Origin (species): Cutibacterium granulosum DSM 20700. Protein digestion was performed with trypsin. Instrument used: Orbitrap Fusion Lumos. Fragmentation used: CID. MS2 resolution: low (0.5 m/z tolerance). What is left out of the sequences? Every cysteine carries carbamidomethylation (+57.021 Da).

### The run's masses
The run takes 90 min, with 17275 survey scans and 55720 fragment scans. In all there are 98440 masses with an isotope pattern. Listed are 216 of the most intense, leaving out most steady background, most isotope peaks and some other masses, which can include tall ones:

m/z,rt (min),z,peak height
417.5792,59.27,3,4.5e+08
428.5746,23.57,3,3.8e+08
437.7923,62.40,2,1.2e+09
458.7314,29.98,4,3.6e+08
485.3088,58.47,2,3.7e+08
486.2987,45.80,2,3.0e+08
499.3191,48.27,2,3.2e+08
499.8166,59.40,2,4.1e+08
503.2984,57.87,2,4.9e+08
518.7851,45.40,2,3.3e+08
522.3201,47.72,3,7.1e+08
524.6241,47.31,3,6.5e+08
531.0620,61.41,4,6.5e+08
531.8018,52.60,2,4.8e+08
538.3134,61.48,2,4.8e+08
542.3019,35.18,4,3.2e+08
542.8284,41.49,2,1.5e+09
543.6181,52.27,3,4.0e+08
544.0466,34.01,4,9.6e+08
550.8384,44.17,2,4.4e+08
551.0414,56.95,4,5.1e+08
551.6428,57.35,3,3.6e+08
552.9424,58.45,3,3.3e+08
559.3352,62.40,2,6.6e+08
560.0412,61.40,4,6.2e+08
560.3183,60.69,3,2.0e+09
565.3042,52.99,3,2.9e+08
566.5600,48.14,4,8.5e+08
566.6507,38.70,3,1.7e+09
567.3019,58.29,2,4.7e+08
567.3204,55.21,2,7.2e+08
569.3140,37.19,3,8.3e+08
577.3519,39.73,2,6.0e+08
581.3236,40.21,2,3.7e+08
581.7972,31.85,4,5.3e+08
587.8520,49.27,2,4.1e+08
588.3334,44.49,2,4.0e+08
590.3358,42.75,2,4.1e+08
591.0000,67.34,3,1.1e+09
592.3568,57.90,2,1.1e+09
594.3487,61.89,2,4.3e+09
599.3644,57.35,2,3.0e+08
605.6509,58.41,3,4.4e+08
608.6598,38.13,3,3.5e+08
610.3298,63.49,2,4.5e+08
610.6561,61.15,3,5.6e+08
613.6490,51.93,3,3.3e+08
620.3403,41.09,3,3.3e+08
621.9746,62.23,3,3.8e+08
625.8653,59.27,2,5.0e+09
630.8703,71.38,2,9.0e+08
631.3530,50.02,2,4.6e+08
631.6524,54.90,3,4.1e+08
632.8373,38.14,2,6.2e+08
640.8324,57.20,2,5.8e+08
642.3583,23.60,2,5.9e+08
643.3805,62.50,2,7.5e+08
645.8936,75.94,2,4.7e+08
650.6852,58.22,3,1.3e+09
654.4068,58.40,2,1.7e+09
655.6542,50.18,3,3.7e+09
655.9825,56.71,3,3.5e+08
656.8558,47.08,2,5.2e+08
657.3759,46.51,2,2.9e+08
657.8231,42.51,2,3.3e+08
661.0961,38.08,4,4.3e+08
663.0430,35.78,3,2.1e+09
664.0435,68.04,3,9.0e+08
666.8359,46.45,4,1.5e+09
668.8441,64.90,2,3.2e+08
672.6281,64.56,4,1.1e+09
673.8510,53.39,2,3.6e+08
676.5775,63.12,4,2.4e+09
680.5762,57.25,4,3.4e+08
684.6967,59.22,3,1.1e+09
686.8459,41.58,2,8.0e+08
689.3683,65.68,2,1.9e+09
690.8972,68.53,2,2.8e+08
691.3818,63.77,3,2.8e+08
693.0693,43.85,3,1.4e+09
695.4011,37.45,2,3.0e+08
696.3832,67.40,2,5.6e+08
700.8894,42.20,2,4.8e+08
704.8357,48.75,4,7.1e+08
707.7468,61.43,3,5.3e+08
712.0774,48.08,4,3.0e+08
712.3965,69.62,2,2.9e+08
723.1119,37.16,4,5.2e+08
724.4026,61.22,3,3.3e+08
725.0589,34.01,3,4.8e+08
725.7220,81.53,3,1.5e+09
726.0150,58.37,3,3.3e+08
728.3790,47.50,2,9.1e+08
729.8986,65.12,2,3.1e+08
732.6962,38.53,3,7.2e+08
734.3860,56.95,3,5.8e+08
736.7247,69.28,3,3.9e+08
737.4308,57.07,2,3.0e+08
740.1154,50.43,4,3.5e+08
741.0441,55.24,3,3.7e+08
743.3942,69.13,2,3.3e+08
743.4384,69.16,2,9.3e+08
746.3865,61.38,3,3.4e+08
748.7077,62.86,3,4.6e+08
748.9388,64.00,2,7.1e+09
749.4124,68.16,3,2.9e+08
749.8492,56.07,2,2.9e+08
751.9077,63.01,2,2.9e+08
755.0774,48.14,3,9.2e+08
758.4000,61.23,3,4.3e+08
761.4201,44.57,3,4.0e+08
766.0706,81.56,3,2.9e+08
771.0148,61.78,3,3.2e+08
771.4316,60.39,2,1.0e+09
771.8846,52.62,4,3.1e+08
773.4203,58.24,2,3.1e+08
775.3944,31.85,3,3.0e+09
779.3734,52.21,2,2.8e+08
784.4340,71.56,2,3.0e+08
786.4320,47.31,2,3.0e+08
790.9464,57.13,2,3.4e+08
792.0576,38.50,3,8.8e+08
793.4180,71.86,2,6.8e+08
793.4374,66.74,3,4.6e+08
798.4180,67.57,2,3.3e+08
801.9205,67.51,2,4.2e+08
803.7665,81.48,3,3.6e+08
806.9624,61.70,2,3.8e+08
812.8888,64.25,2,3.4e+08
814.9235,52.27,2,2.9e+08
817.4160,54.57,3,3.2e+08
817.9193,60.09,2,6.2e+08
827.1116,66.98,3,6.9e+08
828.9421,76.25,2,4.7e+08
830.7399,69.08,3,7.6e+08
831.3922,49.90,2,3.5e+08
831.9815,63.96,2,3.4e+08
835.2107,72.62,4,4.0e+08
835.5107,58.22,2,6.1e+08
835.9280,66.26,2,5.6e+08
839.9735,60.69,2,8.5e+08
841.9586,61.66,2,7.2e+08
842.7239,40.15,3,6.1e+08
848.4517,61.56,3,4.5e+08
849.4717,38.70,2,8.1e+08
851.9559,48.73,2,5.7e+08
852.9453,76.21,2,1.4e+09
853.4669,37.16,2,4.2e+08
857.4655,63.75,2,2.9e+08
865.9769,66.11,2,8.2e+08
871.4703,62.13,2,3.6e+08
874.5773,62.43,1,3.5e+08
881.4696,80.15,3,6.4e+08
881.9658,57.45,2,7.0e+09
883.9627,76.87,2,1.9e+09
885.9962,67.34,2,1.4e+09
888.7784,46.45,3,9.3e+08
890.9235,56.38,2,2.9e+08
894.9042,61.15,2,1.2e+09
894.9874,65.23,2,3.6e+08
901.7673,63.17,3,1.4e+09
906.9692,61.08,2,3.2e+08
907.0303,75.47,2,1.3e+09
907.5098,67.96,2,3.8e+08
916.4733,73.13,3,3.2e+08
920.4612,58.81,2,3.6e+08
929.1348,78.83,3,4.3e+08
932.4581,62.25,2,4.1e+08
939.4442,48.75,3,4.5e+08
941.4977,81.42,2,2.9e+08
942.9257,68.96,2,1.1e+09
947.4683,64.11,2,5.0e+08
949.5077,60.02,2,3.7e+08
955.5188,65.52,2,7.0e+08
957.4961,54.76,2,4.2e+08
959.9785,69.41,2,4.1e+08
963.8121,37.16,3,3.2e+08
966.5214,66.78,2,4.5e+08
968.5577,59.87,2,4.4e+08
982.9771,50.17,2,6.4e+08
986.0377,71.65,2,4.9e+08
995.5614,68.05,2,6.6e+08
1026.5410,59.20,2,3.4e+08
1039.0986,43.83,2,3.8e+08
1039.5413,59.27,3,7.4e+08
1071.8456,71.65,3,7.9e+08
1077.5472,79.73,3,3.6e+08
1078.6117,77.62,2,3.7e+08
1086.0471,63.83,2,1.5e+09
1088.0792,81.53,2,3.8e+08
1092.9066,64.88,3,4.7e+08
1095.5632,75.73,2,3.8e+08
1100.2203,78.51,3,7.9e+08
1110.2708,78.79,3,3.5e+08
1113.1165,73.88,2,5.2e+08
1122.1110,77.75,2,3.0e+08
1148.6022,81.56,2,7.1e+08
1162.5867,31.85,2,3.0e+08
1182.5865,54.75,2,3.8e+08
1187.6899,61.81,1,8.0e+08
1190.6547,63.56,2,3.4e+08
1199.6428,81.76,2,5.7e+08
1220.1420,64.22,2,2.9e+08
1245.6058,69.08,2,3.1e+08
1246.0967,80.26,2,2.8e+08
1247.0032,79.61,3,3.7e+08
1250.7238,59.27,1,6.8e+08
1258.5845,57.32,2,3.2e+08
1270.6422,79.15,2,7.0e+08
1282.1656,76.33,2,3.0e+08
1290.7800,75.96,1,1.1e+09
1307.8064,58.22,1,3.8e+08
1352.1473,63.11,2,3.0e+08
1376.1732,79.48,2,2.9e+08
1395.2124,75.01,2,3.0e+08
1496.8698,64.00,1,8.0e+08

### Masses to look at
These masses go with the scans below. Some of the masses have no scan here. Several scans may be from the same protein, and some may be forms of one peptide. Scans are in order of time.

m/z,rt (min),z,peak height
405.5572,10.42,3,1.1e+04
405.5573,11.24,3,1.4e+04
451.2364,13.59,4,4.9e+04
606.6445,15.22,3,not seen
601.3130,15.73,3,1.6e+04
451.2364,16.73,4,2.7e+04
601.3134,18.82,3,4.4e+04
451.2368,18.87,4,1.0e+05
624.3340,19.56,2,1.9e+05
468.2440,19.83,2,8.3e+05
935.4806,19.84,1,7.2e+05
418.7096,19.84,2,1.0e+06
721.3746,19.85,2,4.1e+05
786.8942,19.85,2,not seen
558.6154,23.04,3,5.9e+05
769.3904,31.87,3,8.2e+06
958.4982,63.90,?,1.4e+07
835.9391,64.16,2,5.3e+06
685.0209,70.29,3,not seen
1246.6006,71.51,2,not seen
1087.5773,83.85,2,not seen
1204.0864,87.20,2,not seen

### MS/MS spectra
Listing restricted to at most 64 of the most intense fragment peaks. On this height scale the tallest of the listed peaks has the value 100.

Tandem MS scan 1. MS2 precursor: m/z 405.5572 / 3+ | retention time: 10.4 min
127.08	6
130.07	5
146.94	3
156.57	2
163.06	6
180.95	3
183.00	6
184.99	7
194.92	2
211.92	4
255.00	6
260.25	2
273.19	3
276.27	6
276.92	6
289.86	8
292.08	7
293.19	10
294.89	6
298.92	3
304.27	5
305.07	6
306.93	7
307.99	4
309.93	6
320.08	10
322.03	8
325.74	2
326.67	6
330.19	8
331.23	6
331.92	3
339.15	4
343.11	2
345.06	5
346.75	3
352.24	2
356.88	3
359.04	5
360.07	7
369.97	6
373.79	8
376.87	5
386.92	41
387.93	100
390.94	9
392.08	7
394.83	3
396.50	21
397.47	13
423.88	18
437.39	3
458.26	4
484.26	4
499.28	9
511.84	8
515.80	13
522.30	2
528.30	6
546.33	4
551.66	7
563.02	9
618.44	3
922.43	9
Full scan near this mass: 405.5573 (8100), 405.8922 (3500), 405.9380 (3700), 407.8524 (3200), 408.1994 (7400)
Leading candidate: LAHEAM(ox)ASLKK
P(correct): 0.95
From: Succinate--CoA ligase [ADP-forming] subunit alpha (sucD, U1EX27)
Assignments: 387.93: y3; 515.80: y9^2+; 922.43: b9-H2O; 322.03: b3; 184.99: b2; 546.33: y5; 146.94: y1; 522.30: b5

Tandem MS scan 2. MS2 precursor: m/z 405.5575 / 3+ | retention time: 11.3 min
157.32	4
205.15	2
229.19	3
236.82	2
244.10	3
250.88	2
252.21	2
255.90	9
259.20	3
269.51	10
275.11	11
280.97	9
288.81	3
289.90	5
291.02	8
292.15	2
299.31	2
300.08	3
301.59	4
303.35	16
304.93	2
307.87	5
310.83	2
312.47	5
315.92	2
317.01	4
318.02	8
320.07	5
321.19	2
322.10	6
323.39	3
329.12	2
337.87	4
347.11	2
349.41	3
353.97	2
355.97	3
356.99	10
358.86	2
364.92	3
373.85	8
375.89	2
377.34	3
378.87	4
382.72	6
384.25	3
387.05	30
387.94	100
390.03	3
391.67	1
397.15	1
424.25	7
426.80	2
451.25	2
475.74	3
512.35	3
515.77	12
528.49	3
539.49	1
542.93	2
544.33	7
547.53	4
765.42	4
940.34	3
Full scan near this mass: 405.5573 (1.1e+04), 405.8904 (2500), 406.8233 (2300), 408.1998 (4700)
The same precursor as scan 1. Shared peaks include scan 1's b3, y3 and y9^2+.
Leading candidate: LAHEAM(ox)ASLKK
P(correct): 0.99
From: Succinate--CoA ligase [ADP-forming] subunit alpha (sucD, U1EX27)
Assignments: 387.94: y3; 515.77: y9^2+; 275.11: y2; 356.99: b10^3+; 255.90: y7^3+; 382.72: y7^2+; 322.10: b3; 940.34: b9

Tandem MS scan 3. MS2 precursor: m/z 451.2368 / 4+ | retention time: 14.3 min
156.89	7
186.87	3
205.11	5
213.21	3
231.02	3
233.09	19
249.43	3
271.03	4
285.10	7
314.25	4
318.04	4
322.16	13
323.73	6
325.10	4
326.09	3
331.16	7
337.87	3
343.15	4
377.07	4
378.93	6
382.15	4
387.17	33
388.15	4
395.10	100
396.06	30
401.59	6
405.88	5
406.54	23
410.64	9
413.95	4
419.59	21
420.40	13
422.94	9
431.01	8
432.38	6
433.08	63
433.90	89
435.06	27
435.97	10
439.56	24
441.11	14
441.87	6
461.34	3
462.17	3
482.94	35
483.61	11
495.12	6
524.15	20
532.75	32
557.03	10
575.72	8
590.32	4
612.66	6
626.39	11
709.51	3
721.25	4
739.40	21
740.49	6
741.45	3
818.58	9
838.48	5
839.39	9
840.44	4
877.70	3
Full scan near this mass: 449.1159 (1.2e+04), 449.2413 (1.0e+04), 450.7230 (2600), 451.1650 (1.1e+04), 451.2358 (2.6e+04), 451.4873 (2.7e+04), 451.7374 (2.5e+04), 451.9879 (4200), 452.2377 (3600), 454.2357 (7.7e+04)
Leading candidate: TMGHAGAIVSGSSGTAAAKK
P(correct): 0.90
From: Succinate--CoA ligase [ADP-forming] subunit alpha (sucD, U1EX27)
Assignments: 482.94: y11^2+; 532.75: y12^2+; 439.56: y10^2+; 739.40: b8; 524.15: y18^3+ or y12-NH3^2+; 233.09: b2; 626.39: b7; 740.49: b8 iso1; 838.48: b9

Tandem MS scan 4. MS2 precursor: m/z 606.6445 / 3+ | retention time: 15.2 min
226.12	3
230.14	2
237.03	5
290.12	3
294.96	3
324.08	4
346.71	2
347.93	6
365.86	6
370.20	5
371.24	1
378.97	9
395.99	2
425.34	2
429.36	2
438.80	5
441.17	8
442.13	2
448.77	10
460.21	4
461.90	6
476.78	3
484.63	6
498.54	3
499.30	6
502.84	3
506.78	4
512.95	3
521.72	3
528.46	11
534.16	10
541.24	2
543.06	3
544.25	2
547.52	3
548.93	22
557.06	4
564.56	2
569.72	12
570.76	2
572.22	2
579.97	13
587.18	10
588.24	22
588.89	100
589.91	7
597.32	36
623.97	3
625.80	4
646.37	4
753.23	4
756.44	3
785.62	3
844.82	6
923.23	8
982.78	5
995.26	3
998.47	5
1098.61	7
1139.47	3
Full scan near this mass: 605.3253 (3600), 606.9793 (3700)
Leading candidate: TM(ox)GHAGAIVSGSSGTAAAKK
P(correct): 0.90
From: Succinate--CoA ligase [ADP-forming] subunit alpha (sucD, U1EX27)
Assignments: 588.89: y13^2+; 579.97: y13-H2O^2+; 534.16: b12-H2O^2+; 587.18: b13^2+; 998.47: b11; 646.37: y7; 785.62: y18^2+

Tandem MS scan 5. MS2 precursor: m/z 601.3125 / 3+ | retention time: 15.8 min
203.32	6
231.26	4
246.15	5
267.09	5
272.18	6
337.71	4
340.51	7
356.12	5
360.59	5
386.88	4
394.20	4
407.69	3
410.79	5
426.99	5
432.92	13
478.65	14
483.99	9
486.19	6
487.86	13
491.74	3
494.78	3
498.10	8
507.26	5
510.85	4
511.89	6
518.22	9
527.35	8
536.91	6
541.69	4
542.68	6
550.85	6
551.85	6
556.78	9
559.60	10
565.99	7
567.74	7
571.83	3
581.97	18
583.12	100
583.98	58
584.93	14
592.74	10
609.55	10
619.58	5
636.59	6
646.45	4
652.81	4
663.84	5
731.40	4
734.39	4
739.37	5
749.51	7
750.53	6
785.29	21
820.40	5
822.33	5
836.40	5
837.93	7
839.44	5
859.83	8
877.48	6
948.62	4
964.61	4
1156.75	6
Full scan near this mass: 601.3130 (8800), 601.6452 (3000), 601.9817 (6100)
Leading candidate: TMGHAGAIVSGSSGTAAAKK
P(correct): 0.90
From: Succinate--CoA ligase [ADP-forming] subunit alpha (sucD, U1EX27)
Assignments: 785.29: y18^2+; 487.86: y5; 837.93: b9; 536.91: b6-H2O; 426.99: b4

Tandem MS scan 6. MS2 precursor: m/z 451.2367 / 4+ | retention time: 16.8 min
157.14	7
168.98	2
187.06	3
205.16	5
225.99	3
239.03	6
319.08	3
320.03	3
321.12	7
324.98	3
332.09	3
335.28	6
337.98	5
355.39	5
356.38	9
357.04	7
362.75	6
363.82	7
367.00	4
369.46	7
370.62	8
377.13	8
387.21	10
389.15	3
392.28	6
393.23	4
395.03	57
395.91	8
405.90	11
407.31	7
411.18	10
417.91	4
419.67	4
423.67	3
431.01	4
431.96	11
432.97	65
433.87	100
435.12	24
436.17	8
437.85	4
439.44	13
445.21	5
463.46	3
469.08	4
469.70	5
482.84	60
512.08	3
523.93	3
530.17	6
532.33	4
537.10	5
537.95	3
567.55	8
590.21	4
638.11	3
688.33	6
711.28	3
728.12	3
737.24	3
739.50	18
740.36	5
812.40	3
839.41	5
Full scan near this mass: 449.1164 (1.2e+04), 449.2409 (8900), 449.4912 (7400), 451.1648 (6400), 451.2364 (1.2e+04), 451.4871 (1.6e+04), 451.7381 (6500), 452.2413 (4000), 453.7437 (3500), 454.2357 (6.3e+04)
Same precursor as scan 3, but 3 min later. The peaks in common include scan 3's b8, y10^2+, y11^2+ and y12^2+.
Leading candidate: TMGHAGAIVSGSSGTAAAKK
P(correct): 0.99
From: Succinate--CoA ligase [ADP-forming] subunit alpha (sucD, U1EX27)
Assignments: 482.84: y11^2+; 739.50: b8; 439.44: y10^2+; 370.62: b8^2+; 740.36: b8 iso1; 532.33: y12^2+

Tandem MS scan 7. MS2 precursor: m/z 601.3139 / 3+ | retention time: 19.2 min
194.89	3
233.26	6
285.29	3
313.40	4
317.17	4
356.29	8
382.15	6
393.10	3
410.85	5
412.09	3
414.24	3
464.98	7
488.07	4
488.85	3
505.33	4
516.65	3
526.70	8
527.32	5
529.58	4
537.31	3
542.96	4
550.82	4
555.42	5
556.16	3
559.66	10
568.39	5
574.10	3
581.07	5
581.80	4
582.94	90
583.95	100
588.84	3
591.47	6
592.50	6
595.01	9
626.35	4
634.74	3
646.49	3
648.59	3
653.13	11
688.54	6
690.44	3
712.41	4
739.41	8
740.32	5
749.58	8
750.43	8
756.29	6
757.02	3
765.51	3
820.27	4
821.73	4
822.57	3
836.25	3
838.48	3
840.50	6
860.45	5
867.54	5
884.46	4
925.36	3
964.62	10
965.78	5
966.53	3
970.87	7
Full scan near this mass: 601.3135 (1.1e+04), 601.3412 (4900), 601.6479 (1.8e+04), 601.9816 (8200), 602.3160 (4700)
Same neutral mass as scan 3, at another charge, but 5 min later. The peaks in common include scan 3's b2, b7, b8 and b9.
Leading candidate: TMGHAGAIVSGSSGTAAAKK
P(correct): 0.99
From: Succinate--CoA ligase [ADP-forming] subunit alpha (sucD, U1EX27)
Assignments: 653.13: y15^2+; 964.62: y11; 739.41: b8; 233.26: b2; 688.54: y16^2+; 555.42: b6; 965.78: y11 iso1; 740.32: b8 iso1; 626.35: b7; 838.48: b9; 646.49: y7

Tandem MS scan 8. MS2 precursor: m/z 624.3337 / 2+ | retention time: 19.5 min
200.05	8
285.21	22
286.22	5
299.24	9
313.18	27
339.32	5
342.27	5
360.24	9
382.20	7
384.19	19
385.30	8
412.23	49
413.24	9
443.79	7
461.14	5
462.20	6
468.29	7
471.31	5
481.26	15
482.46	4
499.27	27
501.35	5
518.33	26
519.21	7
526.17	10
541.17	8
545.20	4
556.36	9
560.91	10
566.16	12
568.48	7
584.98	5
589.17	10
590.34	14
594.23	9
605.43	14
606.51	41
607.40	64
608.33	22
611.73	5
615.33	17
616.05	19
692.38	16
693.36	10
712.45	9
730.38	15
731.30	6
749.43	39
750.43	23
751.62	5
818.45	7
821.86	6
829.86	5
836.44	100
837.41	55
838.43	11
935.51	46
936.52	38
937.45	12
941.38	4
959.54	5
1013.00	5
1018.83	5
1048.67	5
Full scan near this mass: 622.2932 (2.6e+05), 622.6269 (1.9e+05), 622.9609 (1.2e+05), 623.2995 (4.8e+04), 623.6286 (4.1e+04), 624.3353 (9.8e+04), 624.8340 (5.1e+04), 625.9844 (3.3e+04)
Leading candidate: AGAIVSGSSGTAAAK
P(correct): 0.99
From: Succinate--CoA ligase [ADP-forming] subunit alpha (sucD, U1EX27)
Assignments: 836.44: y10; 837.41: y10 iso1; 412.23: b5; 935.51: y11; 749.43: y9; 499.27: b6; 313.18: b4; 518.33: y6; 750.43: y9 iso1; 285.21: a4; 384.19: a5; 692.38: y8; 481.26: b6-H2O; 730.38: b9; 605.43: y7; 556.36: b7; 413.24: b5 iso1; 712.45: b9-H2O; 360.24: y4; 200.05: b3; 818.45: y10-H2O; 519.21: y6 iso1; 468.29: y11^2+; 959.54: b12; 471.31: a6; 342.27: y4-H2O; 1048.67: y12; 501.35: y6-NH3

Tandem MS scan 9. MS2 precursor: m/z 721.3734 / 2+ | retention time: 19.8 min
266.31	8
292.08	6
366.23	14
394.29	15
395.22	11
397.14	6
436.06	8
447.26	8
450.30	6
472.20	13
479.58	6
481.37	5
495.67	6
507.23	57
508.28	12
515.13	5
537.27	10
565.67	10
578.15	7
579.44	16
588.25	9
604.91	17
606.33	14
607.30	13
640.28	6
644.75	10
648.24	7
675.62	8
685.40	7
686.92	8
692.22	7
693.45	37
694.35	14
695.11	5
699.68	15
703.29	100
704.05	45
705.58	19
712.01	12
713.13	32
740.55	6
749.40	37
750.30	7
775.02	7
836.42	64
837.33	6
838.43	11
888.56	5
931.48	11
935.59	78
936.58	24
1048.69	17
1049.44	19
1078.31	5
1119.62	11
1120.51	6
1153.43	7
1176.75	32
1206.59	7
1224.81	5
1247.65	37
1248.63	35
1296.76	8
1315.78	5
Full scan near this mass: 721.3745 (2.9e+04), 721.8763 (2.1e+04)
Against scan 8, this peptide measures about 194.08 Da heavier. Shared peaks include that scan's y8, y9, y10, y11 and y12. Shifted by that mass: that scan's b3 to 394.29 (b5 here), b4 to 507.23 (b6 here), b5 to 606.33 (b7 here), b6 to 693.45 (b8 here), b12 to 1153.43 (b14 here).
Leading candidate: GHAGAIVSGSSGTAAAK
P(correct): 0.99
From: Succinate--CoA ligase [ADP-forming] subunit alpha (sucD, U1EX27)
Assignments: 935.59: y11; 836.42: y10; 507.23: b6; 749.40: y9; 693.45: b8; 1247.65: y15; 1248.63: y15 iso1; 1176.75: y14; 936.58: y11 iso1; 1048.69: y12; 394.29: b5; 606.33: b7; 366.23: a5; 694.35: b8 iso1; 508.28: b6 iso1; 1119.62: y13; 588.25: b7-H2O or y7-NH3; 266.31: b3; 1206.59: b15-H2O; 1153.43: b14; 692.22: y8; 1120.51: y13 iso1; 1224.81: b15

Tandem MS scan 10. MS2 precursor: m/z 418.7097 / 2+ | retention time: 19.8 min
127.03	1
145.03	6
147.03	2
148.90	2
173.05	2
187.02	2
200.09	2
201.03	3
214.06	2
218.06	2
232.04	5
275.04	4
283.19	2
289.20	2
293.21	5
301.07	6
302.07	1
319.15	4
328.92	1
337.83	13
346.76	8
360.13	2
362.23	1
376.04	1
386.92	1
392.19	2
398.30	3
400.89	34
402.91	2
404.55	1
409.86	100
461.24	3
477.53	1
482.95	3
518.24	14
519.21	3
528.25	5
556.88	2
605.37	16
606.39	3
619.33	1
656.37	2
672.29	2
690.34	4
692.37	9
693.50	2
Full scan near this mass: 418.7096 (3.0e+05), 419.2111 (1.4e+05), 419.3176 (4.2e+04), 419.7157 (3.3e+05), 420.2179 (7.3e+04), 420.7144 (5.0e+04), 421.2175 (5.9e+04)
Compared with scan 8, this peptide measures about 411.25 Da lighter. Shared peaks include scan 8's y4, y6, y7 and y8. Shifted by that mass: that scan's b7 to 145.03 (b2 here), b9 to 319.15 (b4 here).
Leading candidate: SGSSGTAAAK
P(correct): 0.99
From: Succinate--CoA ligase [ADP-forming] subunit alpha (sucD, U1EX27)
Assignments: 409.86: parent-H2O^2+; 605.37: y7; 518.24: y6; 337.83: y8-H2O^2+; 692.37: y8; 346.76: y8^2+; 301.07: b4-H2O; 145.03: b2; 232.04: b3; 319.15: b4; 690.34: b9; 606.39: y7 iso1; 519.21: y6 iso1; 461.24: y5; 201.03: y2-NH3; 360.13: y4; 147.03: y1; 672.29: b9-H2O; 289.20: y3; 214.06: b3-H2O; 218.06: y2; 200.09: y2-H2O; 693.50: y8 iso1

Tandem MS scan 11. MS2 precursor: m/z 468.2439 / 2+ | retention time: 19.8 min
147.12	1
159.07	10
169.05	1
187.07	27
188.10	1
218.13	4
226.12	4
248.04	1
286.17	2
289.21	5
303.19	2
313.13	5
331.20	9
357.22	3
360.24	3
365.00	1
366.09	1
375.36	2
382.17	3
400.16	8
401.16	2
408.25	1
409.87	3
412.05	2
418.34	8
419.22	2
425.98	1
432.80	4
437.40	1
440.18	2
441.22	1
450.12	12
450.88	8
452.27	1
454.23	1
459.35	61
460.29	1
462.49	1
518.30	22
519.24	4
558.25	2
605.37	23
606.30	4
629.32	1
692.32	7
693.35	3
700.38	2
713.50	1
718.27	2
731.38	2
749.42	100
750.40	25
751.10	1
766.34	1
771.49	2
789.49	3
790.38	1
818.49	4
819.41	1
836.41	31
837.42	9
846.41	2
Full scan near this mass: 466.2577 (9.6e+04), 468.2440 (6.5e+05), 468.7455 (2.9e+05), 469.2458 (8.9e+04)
Against scan 10, the neutral mass is about 99.07 Da heavier. The two peak together, so the shorter may have broken off the longer in the ion source. Recurring here: scan 10's y2, y3, y4, y6, y7 and y8. Moved by the same mass: that scan's b3 to 331.20 (b4 here), b4 to 418.34 (b5 here), b9 to 789.49 (b10 here).
Leading candidate: VSGSSGTAAAK
P(correct): 0.99
From: Succinate--CoA ligase [ADP-forming] subunit alpha (sucD, U1EX27)
Assignments: 749.42: y9; 459.35: parent-H2O^2+; 836.41: y10; 187.07: b2; 750.40: y9 iso1; 605.37: y7; 518.30: y6; 159.07: a2; 837.42: y10 iso1; 331.20: b4; 400.16: b5-H2O; 418.34: b5; 692.32: y8; 289.21: y3; 313.13: b4-H2O; 226.12: b3-H2O; 218.13: y2; 818.49: y10-H2O; 606.30: y7 iso1; 519.24: y6 iso1; 360.24: y4; 789.49: b10; 693.35: y8 iso1; 375.36: y9^2+; 700.38: b9-H2O; 731.38: y9-H2O; 401.16: b5-H2O iso1; 419.22: b5 iso1; 790.38: b10 iso1

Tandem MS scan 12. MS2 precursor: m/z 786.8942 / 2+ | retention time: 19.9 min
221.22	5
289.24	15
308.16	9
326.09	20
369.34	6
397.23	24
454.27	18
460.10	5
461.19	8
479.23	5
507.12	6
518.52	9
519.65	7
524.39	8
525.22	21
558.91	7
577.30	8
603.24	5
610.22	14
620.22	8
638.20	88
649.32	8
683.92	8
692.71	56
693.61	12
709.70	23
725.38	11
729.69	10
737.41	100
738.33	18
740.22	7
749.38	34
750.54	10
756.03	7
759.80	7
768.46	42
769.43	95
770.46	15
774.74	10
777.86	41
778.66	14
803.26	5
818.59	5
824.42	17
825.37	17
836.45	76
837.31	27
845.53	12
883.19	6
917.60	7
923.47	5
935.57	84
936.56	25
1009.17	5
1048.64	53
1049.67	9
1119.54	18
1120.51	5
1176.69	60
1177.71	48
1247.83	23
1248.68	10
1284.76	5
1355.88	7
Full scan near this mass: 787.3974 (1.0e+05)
Relative to scan 9, the neutral mass is about 131.04 Da heavier. Shared peaks include scan 9's y9, y10, y11, y12, y13, y14 and y15. Shifted by that mass: that scan's b3 to 397.23 (b4 here), b5 to 525.22 (b6 here), b6 to 638.20 (b7 here), b7 to 737.41 (b8 here), b8 to 824.42 (b9 here).
Leading candidate: MGHAGAIVSGSSGTAAAK
P(correct): 0.99
From: Succinate--CoA ligase [ADP-forming] subunit alpha (sucD, U1EX27)
Assignments: 737.41: b8; 638.20: b7; 935.57: y11; 836.45: y10; 1176.69: y14; 692.71: y16^2+; 1048.64: y12; 1177.71: y14 iso1; 777.86: parent-H2O^2+; 749.38: y9; 837.31: y10 iso1; 936.56: y11 iso1; 397.23: b4; 1247.83: y15; 525.22: b6; 326.09: b3; 738.33: b8 iso1; 1119.54: y13; 454.27: b5; 824.42: b9; 289.24: y3; 1248.68: y15 iso1; 750.54: y9 iso1; 308.16: b3-H2O; 1049.67: y12 iso1; 518.52: y6; 683.92: y16-H2O^2+; 620.22: b7-H2O; 461.19: y5; 917.60: y11-H2O; 507.12: b6-H2O; 369.34: a4; 1284.76: b15; 1120.51: y13 iso1

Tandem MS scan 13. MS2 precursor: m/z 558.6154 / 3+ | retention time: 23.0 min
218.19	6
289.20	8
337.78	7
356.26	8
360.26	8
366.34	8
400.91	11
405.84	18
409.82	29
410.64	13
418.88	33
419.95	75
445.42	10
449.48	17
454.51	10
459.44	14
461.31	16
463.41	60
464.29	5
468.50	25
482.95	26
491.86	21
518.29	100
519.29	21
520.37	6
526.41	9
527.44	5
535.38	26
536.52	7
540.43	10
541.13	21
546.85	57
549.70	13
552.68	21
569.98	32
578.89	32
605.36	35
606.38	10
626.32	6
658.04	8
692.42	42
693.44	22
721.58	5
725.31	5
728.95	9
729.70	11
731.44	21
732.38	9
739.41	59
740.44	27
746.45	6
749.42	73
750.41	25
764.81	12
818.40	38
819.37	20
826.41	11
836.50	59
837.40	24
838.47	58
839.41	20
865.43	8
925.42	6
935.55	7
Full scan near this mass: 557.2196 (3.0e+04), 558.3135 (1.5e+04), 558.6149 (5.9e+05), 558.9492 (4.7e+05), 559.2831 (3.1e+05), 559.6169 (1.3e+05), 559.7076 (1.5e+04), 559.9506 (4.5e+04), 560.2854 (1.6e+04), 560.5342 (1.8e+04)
Compared with scan 12, this peptide measures about 101.05 Da heavier. Recurring here: scan 12's y3, y5, y6, y9, y10 and y11. Moved by the same mass: that scan's b6 to 626.32 (b7 here), b7 to 739.41 (b8 here), b8 to 838.47 (b9 here), b9 to 925.42 (b10 here).
Leading candidate: TMGHAGAIVSGSSGTAAAK
P(correct): 0.99
From: Succinate--CoA ligase [ADP-forming] subunit alpha (sucD, U1EX27)
Assignments: 518.29: y6; 419.95: b9^2+; 749.42: y9; 463.41: b10^2+; 836.50: y10; 739.41: b8; 838.47: b9; 692.42: y8; 605.36: y7; 418.88: y10^2+; 569.98: b13-H2O^2+; 578.89: b13^2+; 740.44: b8 iso1; 535.38: b12^2+; 482.95: b11-H2O^2+; 468.50: y11^2+; 750.41: y9 iso1; 837.40: y10 iso1; 519.29: y6 iso1; 731.44: y9-H2O; 552.68: parent-H2O^3+; 491.86: b11^2+; 839.41: b9 iso1; 461.31: y5; 459.44: y11-H2O^2+; 454.51: b10-H2O^2+; 606.38: y7 iso1; 526.41: b12-H2O^2+; 732.38: y9-H2O iso1; 728.95: b17^2+; 658.04: b15^2+; 360.26: y4; 289.20: y3; 366.34: y9-H2O^2+; 935.55: y11; 218.19: y2; 626.32: b7; 925.42: b10; 721.58: y17^2+

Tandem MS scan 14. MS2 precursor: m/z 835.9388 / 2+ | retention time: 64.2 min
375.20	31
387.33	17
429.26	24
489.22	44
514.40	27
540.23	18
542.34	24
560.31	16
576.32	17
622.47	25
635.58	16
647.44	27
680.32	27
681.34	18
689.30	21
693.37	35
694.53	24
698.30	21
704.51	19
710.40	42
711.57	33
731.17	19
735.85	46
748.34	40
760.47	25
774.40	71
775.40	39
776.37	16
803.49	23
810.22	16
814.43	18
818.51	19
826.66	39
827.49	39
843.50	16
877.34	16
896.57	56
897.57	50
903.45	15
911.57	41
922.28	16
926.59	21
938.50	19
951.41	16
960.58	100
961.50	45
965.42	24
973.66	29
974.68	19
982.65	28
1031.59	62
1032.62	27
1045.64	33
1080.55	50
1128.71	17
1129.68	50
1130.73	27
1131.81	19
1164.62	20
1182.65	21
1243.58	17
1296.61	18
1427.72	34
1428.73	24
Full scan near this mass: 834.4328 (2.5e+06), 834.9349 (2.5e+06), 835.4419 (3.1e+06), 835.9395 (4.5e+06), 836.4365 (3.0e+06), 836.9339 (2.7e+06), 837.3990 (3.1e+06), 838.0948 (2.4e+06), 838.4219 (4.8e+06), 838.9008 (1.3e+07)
Leading candidate: NSPSAGLAGIVTELGER
P(correct): 0.90
From: DNA 3'-5' helicase (H641_02197, U1FE41)
Assignments: 735.85: y15^2+; 826.66: parent-H2O^2+; 973.66: y9; 514.40: b6; 680.32: b8-H2O; 429.26: a5; 803.49: y7; 698.30: b8; 704.51: y6; 974.68: y9 iso1

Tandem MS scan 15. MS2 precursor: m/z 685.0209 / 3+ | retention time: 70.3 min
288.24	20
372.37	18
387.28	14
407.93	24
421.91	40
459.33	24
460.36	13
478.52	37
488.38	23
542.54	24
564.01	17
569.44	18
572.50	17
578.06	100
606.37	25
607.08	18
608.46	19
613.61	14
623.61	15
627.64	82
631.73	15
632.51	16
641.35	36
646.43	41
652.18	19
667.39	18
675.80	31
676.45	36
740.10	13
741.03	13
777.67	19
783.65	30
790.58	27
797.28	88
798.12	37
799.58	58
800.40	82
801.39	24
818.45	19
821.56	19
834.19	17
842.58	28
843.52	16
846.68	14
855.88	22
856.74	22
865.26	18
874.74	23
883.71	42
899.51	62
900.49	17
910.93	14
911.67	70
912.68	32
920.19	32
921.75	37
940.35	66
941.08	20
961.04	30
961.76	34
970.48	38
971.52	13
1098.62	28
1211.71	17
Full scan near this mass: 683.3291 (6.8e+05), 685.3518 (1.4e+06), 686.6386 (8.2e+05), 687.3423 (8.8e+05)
Leading candidate: no peptide assigned

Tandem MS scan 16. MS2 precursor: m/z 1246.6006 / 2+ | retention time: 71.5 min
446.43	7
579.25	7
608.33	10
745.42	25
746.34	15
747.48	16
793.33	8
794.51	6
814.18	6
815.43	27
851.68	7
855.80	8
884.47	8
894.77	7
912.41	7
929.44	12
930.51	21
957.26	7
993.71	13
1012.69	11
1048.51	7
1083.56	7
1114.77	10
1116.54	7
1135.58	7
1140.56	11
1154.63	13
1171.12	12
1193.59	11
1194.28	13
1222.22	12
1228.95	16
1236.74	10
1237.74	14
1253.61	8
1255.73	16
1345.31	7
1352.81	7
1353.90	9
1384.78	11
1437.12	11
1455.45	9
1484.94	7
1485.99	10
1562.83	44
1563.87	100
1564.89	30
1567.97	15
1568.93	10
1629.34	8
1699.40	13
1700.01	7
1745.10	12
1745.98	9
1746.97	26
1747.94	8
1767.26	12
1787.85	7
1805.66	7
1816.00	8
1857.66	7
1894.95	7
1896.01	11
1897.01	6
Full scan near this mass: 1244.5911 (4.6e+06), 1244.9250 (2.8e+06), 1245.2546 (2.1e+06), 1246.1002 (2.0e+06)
Leading candidate: no confident match

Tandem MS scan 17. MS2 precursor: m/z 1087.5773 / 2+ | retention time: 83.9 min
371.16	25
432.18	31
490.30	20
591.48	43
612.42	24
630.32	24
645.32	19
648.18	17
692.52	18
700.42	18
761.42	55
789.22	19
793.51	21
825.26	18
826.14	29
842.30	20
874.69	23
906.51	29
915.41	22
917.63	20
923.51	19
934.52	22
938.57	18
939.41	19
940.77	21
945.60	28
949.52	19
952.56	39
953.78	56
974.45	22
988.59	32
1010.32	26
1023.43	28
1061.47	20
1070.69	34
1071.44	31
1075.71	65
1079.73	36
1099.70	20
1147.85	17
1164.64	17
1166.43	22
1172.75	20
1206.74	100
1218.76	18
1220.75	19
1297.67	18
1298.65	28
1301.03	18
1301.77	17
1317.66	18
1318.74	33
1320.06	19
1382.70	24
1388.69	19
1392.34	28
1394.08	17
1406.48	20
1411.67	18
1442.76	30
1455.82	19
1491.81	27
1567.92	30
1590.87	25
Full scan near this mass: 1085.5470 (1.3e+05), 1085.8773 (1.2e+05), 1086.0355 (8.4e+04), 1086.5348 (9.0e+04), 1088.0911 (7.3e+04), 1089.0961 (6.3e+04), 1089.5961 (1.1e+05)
Leading candidate: unknown

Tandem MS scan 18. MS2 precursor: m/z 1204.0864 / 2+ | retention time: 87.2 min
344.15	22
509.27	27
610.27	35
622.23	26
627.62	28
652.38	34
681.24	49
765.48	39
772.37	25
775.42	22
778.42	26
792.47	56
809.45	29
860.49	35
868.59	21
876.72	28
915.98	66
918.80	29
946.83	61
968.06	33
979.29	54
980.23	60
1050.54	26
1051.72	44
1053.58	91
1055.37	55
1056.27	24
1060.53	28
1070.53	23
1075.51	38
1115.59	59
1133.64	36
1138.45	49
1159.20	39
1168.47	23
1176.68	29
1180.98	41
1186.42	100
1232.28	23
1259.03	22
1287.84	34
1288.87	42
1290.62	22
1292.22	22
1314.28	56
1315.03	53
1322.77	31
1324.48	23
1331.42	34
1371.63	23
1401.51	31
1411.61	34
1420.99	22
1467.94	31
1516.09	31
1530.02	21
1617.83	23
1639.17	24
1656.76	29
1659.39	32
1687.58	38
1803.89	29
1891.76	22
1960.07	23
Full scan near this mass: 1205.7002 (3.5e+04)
Leading candidate: no confident match

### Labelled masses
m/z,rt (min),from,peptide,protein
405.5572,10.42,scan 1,LAHEAM(ox)ASLKK,sucD
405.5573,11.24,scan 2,LAHEAM(ox)ASLKK,sucD
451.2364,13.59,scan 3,TMGHAGAIVSGSSGTAAAKK,sucD
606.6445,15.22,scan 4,TM(ox)GHAGAIVSGSSGTAAAKK,sucD
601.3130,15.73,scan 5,TMGHAGAIVSGSSGTAAAKK,sucD
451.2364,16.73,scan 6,TMGHAGAIVSGSSGTAAAKK,sucD
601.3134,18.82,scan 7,TMGHAGAIVSGSSGTAAAKK,sucD
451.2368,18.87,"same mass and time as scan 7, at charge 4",TMGHAGAIVSGSSGTAAAKK,sucD
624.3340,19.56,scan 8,AGAIVSGSSGTAAAK,sucD
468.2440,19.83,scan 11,VSGSSGTAAAK,sucD
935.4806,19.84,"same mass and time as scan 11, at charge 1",VSGSSGTAAAK,sucD
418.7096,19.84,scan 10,SGSSGTAAAK,sucD
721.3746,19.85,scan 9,GHAGAIVSGSSGTAAAK,sucD
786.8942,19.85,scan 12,MGHAGAIVSGSSGTAAAK,sucD
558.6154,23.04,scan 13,TMGHAGAIVSGSSGTAAAK,sucD
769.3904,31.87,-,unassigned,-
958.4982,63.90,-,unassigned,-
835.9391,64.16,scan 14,NSPSAGLAGIVTELGER,DNA 3'-5' helicase (U1FE41)
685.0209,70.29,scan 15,unassigned,-
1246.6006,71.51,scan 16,unassigned,-
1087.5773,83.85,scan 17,unassigned,-
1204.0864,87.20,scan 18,unassigned,-

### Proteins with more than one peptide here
- Scans 1, 2, 3, 4, 5, 6, 7, 8, 9, 10, 11, 12 and 13: 8 peptides of Succinate--CoA ligase [ADP-forming] subunit alpha (sucD, U1EX27). These scans cover residues 248-267 and 287-297 of its 297 residues.